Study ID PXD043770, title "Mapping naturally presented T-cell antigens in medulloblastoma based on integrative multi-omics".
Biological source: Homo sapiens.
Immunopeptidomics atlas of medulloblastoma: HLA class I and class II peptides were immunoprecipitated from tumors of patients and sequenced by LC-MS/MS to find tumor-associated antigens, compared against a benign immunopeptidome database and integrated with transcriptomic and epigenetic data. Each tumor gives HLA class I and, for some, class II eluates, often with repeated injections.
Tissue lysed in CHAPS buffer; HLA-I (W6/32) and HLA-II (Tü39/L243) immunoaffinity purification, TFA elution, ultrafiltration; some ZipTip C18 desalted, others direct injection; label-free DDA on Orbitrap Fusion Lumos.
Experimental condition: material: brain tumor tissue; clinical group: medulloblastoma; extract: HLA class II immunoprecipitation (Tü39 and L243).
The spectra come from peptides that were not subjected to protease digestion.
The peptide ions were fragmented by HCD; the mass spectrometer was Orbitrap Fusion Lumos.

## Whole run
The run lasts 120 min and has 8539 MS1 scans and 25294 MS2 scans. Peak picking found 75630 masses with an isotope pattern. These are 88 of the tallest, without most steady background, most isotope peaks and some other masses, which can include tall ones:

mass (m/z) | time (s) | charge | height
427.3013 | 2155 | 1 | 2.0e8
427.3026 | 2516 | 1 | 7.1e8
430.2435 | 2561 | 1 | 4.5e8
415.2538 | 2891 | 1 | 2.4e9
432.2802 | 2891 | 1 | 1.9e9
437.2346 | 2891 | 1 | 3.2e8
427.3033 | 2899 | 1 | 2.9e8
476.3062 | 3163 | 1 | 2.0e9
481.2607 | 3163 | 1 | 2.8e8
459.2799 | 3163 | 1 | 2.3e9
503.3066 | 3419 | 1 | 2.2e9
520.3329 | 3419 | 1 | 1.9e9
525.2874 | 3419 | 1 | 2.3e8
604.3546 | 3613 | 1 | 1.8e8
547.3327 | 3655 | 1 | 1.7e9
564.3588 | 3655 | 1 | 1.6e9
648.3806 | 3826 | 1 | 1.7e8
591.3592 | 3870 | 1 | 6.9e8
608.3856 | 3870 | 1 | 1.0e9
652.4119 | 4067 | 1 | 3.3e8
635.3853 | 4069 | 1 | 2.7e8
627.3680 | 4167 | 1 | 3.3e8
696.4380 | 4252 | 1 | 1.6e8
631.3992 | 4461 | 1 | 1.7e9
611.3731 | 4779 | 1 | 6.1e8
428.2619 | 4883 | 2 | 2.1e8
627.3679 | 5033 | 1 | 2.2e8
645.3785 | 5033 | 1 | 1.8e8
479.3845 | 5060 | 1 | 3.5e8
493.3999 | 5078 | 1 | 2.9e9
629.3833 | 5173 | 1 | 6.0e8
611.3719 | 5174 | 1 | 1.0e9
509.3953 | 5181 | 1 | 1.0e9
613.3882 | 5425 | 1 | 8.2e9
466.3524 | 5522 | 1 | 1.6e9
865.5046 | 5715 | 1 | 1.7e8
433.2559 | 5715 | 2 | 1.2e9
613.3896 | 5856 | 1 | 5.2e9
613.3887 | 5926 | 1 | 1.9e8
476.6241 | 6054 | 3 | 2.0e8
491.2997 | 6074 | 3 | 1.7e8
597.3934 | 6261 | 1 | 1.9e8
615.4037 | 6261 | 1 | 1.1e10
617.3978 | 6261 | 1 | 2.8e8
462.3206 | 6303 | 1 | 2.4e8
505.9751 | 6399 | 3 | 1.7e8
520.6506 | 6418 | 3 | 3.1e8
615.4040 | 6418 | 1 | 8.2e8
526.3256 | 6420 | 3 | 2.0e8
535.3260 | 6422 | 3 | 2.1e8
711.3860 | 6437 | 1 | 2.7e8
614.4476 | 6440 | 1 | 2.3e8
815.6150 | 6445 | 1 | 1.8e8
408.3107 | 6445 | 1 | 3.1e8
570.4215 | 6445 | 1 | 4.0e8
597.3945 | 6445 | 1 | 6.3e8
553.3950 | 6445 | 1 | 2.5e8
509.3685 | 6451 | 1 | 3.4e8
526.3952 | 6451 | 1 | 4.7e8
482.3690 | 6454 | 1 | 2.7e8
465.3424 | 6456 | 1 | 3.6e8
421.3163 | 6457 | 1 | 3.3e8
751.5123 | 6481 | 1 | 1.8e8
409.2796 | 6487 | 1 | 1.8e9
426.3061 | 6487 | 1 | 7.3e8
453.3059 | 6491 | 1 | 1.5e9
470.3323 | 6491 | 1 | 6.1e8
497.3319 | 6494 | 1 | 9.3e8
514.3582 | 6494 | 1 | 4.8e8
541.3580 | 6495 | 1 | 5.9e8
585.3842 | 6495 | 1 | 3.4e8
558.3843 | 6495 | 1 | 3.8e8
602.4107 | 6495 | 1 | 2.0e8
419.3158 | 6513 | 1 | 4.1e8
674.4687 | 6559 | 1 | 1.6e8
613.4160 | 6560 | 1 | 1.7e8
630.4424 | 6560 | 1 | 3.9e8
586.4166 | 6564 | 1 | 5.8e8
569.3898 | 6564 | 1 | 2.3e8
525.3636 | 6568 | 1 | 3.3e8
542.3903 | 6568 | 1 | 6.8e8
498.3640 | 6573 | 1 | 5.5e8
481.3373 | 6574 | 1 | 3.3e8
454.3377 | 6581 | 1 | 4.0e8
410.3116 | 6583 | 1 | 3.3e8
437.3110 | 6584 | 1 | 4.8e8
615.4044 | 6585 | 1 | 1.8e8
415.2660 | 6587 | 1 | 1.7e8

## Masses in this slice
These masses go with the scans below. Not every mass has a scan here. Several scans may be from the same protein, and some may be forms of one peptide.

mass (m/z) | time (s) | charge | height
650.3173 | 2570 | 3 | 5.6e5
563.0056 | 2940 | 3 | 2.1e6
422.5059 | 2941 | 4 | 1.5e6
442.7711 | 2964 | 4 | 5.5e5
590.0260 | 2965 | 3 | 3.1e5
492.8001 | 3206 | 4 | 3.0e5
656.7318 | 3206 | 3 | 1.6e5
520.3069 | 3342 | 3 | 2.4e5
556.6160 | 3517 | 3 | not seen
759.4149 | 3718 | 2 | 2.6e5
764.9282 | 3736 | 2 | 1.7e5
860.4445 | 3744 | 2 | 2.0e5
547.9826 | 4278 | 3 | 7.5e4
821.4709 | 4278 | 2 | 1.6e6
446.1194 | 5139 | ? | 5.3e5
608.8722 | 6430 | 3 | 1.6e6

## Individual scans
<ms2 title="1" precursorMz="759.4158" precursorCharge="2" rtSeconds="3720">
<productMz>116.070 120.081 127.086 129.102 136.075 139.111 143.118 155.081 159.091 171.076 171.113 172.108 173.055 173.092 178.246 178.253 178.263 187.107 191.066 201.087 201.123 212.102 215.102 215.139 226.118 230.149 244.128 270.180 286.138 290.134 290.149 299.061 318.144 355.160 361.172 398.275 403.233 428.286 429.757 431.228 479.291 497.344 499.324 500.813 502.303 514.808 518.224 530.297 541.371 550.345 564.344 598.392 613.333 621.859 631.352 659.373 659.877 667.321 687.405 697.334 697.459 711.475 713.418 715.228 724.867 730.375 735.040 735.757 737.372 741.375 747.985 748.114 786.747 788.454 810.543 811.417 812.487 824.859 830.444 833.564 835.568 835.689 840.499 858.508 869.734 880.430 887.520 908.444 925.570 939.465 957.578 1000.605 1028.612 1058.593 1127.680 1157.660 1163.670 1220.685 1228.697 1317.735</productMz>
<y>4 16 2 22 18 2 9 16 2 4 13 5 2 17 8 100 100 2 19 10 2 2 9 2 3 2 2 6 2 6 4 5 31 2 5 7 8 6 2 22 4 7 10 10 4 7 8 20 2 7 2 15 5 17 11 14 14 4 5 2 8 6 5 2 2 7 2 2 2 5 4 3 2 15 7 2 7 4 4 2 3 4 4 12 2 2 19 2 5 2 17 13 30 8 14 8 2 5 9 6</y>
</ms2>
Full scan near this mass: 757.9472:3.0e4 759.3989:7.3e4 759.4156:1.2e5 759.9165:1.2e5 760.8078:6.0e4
Best match: AEPGYLVTKVVAVDG
Confidence: confident
Protein: Protocadherin beta-15 (PCDHB15, Q9Y5E8) (or a close relative)
Identified fragments: 191.066: y2 | 290.134: y3 | 361.172: y4 | 687.405: y7 | 788.454: y8 | 887.520: y9 | 1000.605: y10 | 500.813: y10^2+ | 1163.670: y11 | 1220.685: y12 | 1317.735: y13 | 659.373: y13^2+ | 201.087: b2 | 355.160: b4 | 518.224: b5 | 730.375: b7 | 1058.593: b10 | 1157.660: b11 | 1228.697: b12 | 173.055: y2-H2O | 173.092: a2 | 270.180: int(VVA) | 286.138: int(AVD) | 318.144: int(PGY) | 398.275: int(KVVA) | 428.286: int(VTKV) | 431.228: int(PGYL) | 530.297: int(PGYLV) | 136.075: imm. Y | 659.877: y13^2+ iso1

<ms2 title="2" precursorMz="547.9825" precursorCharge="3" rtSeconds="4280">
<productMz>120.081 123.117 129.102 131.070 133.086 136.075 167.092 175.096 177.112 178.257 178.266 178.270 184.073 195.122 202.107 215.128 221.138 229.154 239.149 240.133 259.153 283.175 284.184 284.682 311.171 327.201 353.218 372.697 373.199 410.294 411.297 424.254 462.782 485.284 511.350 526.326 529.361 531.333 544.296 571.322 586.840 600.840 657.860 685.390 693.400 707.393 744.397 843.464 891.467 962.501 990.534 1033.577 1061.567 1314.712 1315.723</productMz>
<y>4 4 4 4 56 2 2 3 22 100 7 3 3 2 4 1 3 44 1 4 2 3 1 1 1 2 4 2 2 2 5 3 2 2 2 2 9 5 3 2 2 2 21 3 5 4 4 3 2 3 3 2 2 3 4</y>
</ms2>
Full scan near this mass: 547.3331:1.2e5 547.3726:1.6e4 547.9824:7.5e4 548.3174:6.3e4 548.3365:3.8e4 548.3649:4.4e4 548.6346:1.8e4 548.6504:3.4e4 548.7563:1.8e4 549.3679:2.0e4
Best match: (-17.03)-QKIAFSATRTINVPL
Confidence: confident
Protein: Complement C1q subcomponent subunit B (C1QB, P02746)
Identified fragments: 229.154: y2 | 240.133: b2 | 353.218: b3 | 177.112: b3^2+ | 424.254: b4 | 571.322: b5 | 544.296: b10^2+ | 600.840: b11^2+ | 1314.712: b12 | 657.860: b12^2+ | 707.393: b13^2+ | 311.171: int(NVP) | 327.201: int(INV) | 485.284: int(RTIN) | 120.081: imm. F | 1315.723: b12 iso1

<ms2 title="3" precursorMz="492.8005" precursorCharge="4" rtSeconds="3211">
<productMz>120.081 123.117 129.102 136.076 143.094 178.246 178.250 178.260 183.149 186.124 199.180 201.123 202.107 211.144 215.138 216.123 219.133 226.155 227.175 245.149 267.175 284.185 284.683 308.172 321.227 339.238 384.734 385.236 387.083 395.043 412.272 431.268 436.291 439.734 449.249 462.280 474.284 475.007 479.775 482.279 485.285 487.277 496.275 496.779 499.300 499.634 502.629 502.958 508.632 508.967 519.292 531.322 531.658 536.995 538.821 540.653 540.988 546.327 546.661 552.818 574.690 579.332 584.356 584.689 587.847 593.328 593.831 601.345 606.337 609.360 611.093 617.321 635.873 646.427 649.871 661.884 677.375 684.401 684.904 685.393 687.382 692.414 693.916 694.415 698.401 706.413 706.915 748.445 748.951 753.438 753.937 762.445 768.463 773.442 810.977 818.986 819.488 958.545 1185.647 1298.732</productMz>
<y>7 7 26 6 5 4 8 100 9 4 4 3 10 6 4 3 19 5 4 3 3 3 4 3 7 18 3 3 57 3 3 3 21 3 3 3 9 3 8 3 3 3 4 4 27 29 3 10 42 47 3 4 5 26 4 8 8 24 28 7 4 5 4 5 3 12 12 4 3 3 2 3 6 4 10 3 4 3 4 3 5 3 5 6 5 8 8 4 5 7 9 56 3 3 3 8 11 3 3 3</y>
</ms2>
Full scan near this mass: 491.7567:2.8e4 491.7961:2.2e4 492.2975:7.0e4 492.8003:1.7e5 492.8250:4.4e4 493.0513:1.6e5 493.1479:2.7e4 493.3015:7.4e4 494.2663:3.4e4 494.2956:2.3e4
Best match: KPLPPLAFKHTVGHIILS
Confidence: confident
Protein: Tyrosine-protein kinase Mer (MERTK, Q12866)
Identified fragments: 219.133: y2 | 661.884: y12^2+ | 226.155: b2 | 339.238: b3 | 436.291: b4 | 267.175: b5^2+ | 646.427: b6 | 693.916: b13^2+ | 762.445: b14^2+ | 508.632: b14^3+ | 818.986: b15^2+ | 546.327: b15^3+ | 201.123: y2-H2O | 958.545: y9-H2O | 479.775: y9-H2O^2+ | 321.227: b3-H2O | 684.904: b13-H2O^2+ | 753.438: b14-H2O^2+ | 753.937: b14-NH3^2+ | 308.172: int(GHI) | 120.081: imm. F | 508.967: b14^3+ iso1 | 546.661: b15^3+ iso1 | 694.415: b13^2+ iso1 | 819.488: b15^2+ iso1

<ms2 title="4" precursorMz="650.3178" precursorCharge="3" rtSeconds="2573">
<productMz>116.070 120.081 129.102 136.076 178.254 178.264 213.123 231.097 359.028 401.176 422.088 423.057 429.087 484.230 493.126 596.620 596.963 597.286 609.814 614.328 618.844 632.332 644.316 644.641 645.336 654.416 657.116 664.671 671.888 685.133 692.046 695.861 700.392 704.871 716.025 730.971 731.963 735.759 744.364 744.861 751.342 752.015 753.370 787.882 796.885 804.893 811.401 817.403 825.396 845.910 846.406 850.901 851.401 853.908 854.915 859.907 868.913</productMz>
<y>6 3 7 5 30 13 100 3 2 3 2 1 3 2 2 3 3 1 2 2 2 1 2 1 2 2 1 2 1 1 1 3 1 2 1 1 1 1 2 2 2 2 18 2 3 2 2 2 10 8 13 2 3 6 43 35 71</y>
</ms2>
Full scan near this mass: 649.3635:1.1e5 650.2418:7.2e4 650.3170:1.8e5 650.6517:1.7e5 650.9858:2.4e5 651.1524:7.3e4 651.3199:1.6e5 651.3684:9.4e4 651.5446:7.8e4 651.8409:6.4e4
Best match: ERDAYNLRVTATDSGSPP
Confidence: confident
Protein: Protocadherin-16 (DCHS1, Q96JQ0)
Identified fragments: 116.070: y1 | 213.123: y2 | 401.176: b3 | 609.814: b10^2+ | 645.336: b11^2+ | 695.861: b12^2+ | 753.370: b13^2+ | 796.885: b14^2+ | 825.396: b15^2+ | 868.913: b16^2+ | 744.364: b13-H2O^2+ | 744.861: b13-NH3^2+ | 787.882: b14-H2O^2+ | 859.907: b16-H2O^2+ | 644.316: precursor-H2O^3+ | 644.641: precursor-NH3^3+ | 136.076: imm. Y

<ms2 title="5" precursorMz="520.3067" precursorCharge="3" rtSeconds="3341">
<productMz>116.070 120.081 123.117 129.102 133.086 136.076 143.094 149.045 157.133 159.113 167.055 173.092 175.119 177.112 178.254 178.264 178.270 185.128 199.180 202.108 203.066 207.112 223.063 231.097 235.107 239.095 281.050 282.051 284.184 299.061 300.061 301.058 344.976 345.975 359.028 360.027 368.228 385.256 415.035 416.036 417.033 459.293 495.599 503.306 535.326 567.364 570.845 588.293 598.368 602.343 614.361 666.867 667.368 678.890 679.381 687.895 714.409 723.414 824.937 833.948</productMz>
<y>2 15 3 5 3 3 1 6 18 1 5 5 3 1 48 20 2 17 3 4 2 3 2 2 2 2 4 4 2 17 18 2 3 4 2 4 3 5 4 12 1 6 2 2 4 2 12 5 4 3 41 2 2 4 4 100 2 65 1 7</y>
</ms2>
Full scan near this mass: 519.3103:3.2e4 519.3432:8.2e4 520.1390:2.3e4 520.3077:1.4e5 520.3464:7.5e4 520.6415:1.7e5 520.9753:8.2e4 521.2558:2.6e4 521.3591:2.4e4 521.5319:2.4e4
Best match: IAFSATRTINVPLR
Confidence: confident
Protein: Complement C1q subcomponent subunit B (C1QB, P02746)
Identified fragments: 175.119: y1 | 385.256: y3 | 598.368: y5 | 535.326: y9^2+ | 570.845: y10^2+ | 614.361: y11^2+ | 687.895: y12^2+ | 723.414: y13^2+ | 185.128: b2 | 368.228: y3-NH3 | 678.890: y12-H2O^2+ | 679.381: y12-NH3^2+ | 714.409: y13-H2O^2+ | 157.133: a2 | 173.092: int(AT) | 207.112: int(FS-CO) | 235.107: int(FS) | 120.081: imm. F

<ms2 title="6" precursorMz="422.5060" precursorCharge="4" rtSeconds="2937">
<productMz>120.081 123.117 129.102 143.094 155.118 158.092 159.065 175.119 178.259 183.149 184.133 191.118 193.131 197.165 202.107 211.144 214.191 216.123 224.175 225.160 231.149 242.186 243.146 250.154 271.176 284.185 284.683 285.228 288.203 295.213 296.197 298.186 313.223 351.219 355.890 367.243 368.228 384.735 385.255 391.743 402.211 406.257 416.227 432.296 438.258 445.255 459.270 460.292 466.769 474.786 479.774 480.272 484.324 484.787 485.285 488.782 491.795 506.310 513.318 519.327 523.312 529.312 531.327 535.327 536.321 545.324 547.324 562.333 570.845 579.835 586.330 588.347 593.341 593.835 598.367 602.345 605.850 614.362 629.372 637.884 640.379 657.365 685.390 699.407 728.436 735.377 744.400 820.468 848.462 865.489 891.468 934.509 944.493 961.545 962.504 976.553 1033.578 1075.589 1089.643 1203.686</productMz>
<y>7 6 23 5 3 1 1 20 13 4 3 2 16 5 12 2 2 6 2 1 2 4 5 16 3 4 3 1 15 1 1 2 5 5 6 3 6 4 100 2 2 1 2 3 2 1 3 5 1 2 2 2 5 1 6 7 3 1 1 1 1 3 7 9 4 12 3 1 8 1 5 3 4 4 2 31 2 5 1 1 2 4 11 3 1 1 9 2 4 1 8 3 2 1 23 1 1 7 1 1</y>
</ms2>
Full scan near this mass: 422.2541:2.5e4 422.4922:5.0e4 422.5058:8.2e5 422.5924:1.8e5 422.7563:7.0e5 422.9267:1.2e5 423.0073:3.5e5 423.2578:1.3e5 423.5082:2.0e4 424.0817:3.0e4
Against scan 5, this peptide measures about 128.10 Da heavier. The peaks in common include that scan's y1, y3, y5, y9^2+, y10^2+ and y11^2+. Moved by the same mass: that scan's b2 to 313.223 (b3 here).
Best match: KIAFSATRTINVPLR
Confidence: confident
Protein: Complement C1q subcomponent subunit B (C1QB, P02746)
Identified fragments: 175.119: y1 | 288.203: y2 | 385.255: y3 | 193.131: y3^2+ | 484.324: y4 | 598.367: y5 | 535.327: y9^2+ | 570.845: y10^2+ | 614.362: y11^2+ | 242.186: b2 | 313.223: b3 | 460.292: b4 | 547.324: b5 | 438.258: b8^2+ | 976.553: b9 | 488.782: b9^2+ | 1089.643: b10 | 545.324: b10^2+ | 1203.686: b11 | 602.345: b11^2+ | 158.092: y1-NH3 | 271.176: y2-NH3 | 367.243: y3-H2O | 368.228: y3-NH3 | 562.333: y10-NH3^2+ | 605.850: y11-NH3^2+ | 224.175: b2-H2O | 225.160: b2-NH3 | 295.213: b3-H2O | 296.197: b3-NH3 | 529.312: b5-H2O | 479.774: b9-H2O^2+ | 480.272: b9-NH3^2+ | 536.321: b10-H2O^2+ | 593.341: b11-H2O^2+ | 593.835: b11-NH3^2+ | 214.191: a2 | 285.228: a3 | 432.296: a4 | 519.327: a5 | 183.149: int(PL-CO) | 211.144: int(PL) | 416.227: int(SATR) | 485.285: int(RTIN) | 120.081: imm. F

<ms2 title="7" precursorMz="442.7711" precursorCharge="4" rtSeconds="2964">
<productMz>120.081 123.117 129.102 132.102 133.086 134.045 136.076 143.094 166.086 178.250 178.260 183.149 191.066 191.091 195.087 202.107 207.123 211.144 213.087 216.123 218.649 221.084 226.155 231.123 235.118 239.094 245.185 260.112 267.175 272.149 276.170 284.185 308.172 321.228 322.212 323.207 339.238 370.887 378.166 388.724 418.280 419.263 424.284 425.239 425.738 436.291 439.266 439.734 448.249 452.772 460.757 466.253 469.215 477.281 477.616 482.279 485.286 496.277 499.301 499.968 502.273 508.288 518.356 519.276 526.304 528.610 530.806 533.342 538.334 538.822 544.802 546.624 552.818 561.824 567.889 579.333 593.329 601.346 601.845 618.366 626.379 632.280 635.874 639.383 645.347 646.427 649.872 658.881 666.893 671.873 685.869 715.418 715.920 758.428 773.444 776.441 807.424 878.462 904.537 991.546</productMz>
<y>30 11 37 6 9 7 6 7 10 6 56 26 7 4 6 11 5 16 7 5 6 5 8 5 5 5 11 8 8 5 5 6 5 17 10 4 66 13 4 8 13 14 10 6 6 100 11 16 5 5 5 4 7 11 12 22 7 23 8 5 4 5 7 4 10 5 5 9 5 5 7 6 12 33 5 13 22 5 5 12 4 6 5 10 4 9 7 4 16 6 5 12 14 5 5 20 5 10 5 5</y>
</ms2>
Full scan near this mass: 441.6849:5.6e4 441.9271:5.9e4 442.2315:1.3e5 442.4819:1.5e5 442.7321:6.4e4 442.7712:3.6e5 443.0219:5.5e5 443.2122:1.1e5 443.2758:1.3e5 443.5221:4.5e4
Against scan 3, the neutral mass is about 200.12 Da lighter. Recurring here: scan 3's b2, b3, b4, b5^2+ and b6. Shifted by that mass, divided by the ion's charge: that scan's y12^2+ to 561.824 (y10^2+ here).
Best match: KPLPPLAFKHTVGHII
Confidence: confident
Protein: Tyrosine-protein kinase Mer (MERTK, Q12866)
Identified fragments: 132.102: y1 | 245.185: y2 | 439.266: y4 | 538.334: y5 | 639.383: y6 | 776.441: y7 | 388.724: y7^2+ | 904.537: y8 | 452.772: y8^2+ | 526.304: y9^2+ | 561.824: y10^2+ | 618.366: y11^2+ | 666.893: y12^2+ | 715.418: y13^2+ | 477.281: y13^3+ | 226.155: b2 | 339.238: b3 | 436.291: b4 | 218.649: b4^2+ | 533.342: b5 | 267.175: b5^2+ | 646.427: b6 | 758.428: y7-H2O | 552.818: y10-H2O^2+ | 321.228: b3-H2O | 322.212: b3-NH3 | 418.280: b4-H2O | 419.263: b4-NH3 | 183.149: int(PL-CO) | 195.087: int(GH) | 211.144: int(PL) | 276.170: int(FK) | 308.172: int(GHI) | 120.081: imm. F | 477.616: y13^3+ iso1 | 715.920: y13^2+ iso1

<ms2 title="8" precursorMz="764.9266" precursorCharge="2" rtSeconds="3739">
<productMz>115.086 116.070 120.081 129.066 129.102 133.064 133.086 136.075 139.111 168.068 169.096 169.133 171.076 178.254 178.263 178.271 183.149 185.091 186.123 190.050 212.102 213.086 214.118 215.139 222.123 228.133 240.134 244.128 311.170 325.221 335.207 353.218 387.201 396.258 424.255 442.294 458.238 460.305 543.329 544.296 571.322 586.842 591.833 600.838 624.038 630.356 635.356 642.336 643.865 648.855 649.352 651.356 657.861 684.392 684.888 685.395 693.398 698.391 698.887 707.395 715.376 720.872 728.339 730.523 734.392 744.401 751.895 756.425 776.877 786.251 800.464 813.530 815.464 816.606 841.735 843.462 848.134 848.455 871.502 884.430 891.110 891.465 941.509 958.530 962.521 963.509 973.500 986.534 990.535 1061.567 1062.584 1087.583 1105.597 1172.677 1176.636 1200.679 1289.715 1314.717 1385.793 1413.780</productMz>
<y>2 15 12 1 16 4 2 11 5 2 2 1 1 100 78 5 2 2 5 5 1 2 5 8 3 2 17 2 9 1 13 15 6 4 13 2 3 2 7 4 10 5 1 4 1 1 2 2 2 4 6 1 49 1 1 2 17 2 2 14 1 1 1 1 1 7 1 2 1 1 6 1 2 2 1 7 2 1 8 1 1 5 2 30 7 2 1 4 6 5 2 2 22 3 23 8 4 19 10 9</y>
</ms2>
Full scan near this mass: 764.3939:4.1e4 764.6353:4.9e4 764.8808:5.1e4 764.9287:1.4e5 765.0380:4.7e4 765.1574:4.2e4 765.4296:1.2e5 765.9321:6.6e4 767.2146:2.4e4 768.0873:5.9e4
Against scan 2, this peptide measures about 113.09 Da lighter. The peaks in common include that scan's b3, b4, b5, b10^2+, b11^2+, b12, b12^2+ and b13^2+. Moved by the same mass: that scan's y2 to 116.070 (y1 here).
Best match: (-17.03)-QKIAFSATRTINVP
Confidence: confident
Protein: Complement C1q subcomponent subunit B (C1QB, P02746)
Identified fragments: 116.070: y1 | 215.139: y2 | 800.464: y7 | 871.502: y8 | 958.530: y9 | 1105.597: y10 | 1176.636: y11 | 1289.715: y12 | 240.134: b2 | 353.218: b3 | 424.255: b4 | 571.322: b5 | 986.534: b9 | 1087.583: b10 | 544.296: b10^2+ | 1200.679: b11 | 600.838: b11^2+ | 1314.717: b12 | 657.861: b12^2+ | 1413.780: b13 | 707.395: b13^2+ | 311.170: y3-H2O | 941.509: y9-NH3 | 222.123: b2-H2O | 335.207: b3-H2O | 591.833: b11-H2O^2+ | 648.855: b12-H2O^2+ | 649.352: b12-NH3^2+ | 698.391: b13-H2O^2+ | 698.887: b13-NH3^2+ | 325.221: a3 | 396.258: a4 | 543.329: a5 | 1172.677: a11 | 1385.793: a13 | 186.123: int(NV-CO) | 214.118: int(NV) | 228.133: int(IN) | 120.081: imm. F

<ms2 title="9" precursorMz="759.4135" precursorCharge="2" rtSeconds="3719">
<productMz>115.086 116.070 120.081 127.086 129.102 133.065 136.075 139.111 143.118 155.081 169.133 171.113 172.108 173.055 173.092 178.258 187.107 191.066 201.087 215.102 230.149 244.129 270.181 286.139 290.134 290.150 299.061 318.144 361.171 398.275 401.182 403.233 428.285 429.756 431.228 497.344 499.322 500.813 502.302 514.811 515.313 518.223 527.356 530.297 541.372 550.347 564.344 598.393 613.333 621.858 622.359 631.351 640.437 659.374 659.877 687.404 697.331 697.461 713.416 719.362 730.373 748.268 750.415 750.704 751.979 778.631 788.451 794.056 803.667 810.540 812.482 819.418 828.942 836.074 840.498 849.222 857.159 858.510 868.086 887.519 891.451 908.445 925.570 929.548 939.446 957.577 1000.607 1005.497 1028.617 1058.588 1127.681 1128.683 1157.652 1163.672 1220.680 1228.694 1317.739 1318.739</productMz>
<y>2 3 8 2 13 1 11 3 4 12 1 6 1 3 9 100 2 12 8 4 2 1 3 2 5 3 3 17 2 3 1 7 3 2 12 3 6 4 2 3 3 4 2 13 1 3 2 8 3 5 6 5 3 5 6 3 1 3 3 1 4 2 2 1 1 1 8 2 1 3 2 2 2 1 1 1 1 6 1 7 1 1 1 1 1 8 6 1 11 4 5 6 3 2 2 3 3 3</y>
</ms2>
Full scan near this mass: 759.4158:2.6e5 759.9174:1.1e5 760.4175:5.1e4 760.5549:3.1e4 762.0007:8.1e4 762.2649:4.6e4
Same precursor as scan 1 and at about the same time. The peaks in common include scan 1's y7, y8, y9, y10, y11, y12, y13 and y13^2+.
Best match: AEPGYLVTKVVAVDG
Confidence: confident
Protein: Protocadherin beta-15 (PCDHB15, Q9Y5E8) (or a close relative)
Identified fragments: 191.066: y2 | 290.134: y3 | 361.171: y4 | 687.404: y7 | 788.451: y8 | 887.519: y9 | 1000.607: y10 | 1163.672: y11 | 1220.680: y12 | 1317.739: y13 | 659.374: y13^2+ | 201.087: b2 | 518.223: b5 | 730.373: b7 | 1058.588: b10 | 1157.652: b11 | 1228.694: b12 | 173.055: y2-H2O | 173.092: a2 | 750.415: precursor-H2O^2+ | 270.181: int(VVA) | 286.139: int(AVD) | 318.144: int(PGY) | 398.275: int(KVVA) | 428.285: int(VTKV) | 431.228: int(PGYL) | 530.297: int(PGYLV) | 136.075: imm. Y | 659.877: y13^2+ iso1 | 1318.739: y13 iso1

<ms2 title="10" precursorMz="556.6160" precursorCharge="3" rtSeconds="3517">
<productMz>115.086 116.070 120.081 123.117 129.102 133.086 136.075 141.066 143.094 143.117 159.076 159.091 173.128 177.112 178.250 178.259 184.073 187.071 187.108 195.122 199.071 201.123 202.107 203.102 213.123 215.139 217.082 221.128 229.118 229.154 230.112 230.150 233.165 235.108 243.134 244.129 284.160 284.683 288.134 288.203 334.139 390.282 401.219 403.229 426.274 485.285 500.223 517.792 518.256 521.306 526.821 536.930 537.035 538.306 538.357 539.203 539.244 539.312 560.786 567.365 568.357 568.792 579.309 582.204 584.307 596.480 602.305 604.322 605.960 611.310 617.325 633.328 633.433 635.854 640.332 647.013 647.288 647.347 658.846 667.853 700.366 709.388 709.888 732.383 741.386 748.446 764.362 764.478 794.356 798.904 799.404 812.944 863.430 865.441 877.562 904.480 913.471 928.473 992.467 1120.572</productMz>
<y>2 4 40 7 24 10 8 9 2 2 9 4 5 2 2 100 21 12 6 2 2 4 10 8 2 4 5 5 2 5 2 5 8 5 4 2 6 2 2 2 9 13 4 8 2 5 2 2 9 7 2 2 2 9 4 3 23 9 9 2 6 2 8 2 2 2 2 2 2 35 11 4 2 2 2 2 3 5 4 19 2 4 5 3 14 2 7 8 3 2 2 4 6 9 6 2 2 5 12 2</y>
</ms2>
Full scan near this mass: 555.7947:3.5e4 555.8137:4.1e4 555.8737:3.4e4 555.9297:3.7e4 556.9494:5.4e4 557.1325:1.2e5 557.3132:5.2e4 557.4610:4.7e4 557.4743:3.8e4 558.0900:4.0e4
Best match: ADFLTKEVM(+15.99)VDDRL
Confidence: confident
Protein: Ras-related protein Rab-7a (RAB7A, P51149)
Identified fragments: 288.203: y2 | 403.229: y3 | 518.256: y4 | 617.325: y5 | 764.362: y6 | 863.430: y7 | 992.467: y8 | 1120.572: y9 | 560.786: y9^2+ | 611.310: y10^2+ | 667.853: y11^2+ | 741.386: y12^2+ | 798.904: y13^2+ | 187.071: b2 | 334.139: b3 | 904.480: b8 | 700.366: y6-CH4SO | 928.473: y8-CH4SO | 579.309: y10-CH4SO^2+ | 602.305: y10-H2O^2+ | 635.854: y11-CH4SO^2+ | 658.846: y11-H2O^2+ | 709.388: y12-CH4SO^2+ | 732.383: y12-H2O^2+ | 159.076: a2 | 120.081: imm. F | 709.888: y12-CH4SO^2+ iso1 | 799.404: y13^2+ iso1

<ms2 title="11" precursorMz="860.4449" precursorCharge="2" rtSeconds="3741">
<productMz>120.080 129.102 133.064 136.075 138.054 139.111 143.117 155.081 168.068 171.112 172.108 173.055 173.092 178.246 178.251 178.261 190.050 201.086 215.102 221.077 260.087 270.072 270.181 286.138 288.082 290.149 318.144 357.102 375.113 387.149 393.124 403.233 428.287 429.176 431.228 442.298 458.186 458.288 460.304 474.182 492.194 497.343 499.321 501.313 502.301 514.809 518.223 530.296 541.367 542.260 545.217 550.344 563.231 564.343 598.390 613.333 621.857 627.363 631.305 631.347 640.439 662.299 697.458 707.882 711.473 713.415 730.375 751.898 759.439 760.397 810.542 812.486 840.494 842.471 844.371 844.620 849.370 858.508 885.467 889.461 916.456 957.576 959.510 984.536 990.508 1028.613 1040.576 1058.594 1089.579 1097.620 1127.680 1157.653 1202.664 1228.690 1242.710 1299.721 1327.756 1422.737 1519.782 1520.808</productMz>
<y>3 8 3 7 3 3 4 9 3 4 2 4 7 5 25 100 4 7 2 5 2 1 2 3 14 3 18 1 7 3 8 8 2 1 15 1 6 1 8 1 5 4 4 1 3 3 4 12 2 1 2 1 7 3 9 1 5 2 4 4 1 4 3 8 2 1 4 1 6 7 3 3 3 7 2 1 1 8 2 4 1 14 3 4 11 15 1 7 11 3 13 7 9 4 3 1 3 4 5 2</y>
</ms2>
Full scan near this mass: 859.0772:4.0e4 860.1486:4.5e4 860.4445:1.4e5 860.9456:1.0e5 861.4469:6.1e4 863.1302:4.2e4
Against scan 1, the neutral mass is about 202.06 Da heavier. Shared peaks include that scan's b2, b5, b7, b10, b11 and b12. Moved by the same mass: scan 1's y2 to 393.124 (y4 here), y3 to 492.194 (y5 here), y4 to 563.231 (y6 here), y7 to 889.461 (y9 here), y8 to 990.508 (y10 here).
Best match: AEPGYLVTKVVAVDGDS
Confidence: confident
Protein: Protocadherin beta-15 (PCDHB15, Q9Y5E8) (or a close relative)
Identified fragments: 221.077: y2 | 393.124: y4 | 492.194: y5 | 563.231: y6 | 662.299: y7 | 889.461: y9 | 990.508: y10 | 1089.579: y11 | 1202.664: y12 | 1422.737: y14 | 1519.782: y15 | 760.397: y15^2+ | 201.086: b2 | 518.223: b5 | 631.305: b6 | 730.375: b7 | 959.510: b9 | 1058.594: b10 | 1157.653: b11 | 1228.690: b12 | 1327.756: b13 | 260.087: y3-H2O | 375.113: y4-H2O | 474.182: y5-H2O | 545.217: y6-H2O | 751.898: y15-NH3^2+ | 1040.576: b10-H2O | 173.092: a2 | 270.181: int(VVA) | 286.138: int(AVD) | 288.082: int(DGD) | 318.144: int(PGY) | 387.149: int(VDGD) | 428.287: int(VTKV) | 431.228: int(PGYL) | 442.298: int(LVTK) | 530.296: int(PGYLV) | 631.347: int(PGYLVT) | 136.075: imm. Y

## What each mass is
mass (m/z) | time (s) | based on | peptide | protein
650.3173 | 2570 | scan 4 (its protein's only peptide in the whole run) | ERDAYNLRVTATDSGSPP | DCHS1 (rests on one peptide)
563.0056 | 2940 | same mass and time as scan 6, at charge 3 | KIAFSATRTINVPLR | C1QB
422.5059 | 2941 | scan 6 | KIAFSATRTINVPLR | C1QB
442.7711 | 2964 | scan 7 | KPLPPLAFKHTVGHII | MERTK
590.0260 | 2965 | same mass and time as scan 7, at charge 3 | KPLPPLAFKHTVGHII | MERTK
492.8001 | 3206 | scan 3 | KPLPPLAFKHTVGHIILS | MERTK
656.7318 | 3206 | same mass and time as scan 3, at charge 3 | KPLPPLAFKHTVGHIILS | MERTK
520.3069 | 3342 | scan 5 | IAFSATRTINVPLR | C1QB
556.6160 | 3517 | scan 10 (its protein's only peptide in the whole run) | ADFLTKEVM(+15.99)VDDRL | RAB7A (rests on one peptide)
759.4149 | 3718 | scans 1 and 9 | AEPGYLVTKVVAVDG | PCDHB15 (or a close relative)
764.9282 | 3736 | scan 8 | (-17.03)-QKIAFSATRTINVP | C1QB
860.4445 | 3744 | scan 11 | AEPGYLVTKVVAVDGDS | PCDHB15 (or a close relative)
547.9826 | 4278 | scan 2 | (-17.03)-QKIAFSATRTINVPL | C1QB
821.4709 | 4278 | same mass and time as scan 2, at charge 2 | (-17.03)-QKIAFSATRTINVPL | C1QB
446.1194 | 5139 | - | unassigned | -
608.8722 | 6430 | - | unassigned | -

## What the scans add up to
- Scans 1, 9 and 11: 2 peptides of Protocadherin beta-15 (PCDHB15, Q9Y5E8). These scans cover residues 580-596 of its 787 residues. Each could also come from a close relative.
- Scans 2, 5, 6 and 8: 4 peptides of Complement C1q subcomponent subunit B (C1QB, P02746). These scans cover residues 120-135 of its 253 residues.
- Scans 3 and 7: 2 peptides of Tyrosine-protein kinase Mer (MERTK, Q12866). These scans cover residues 89-106 of its 999 residues.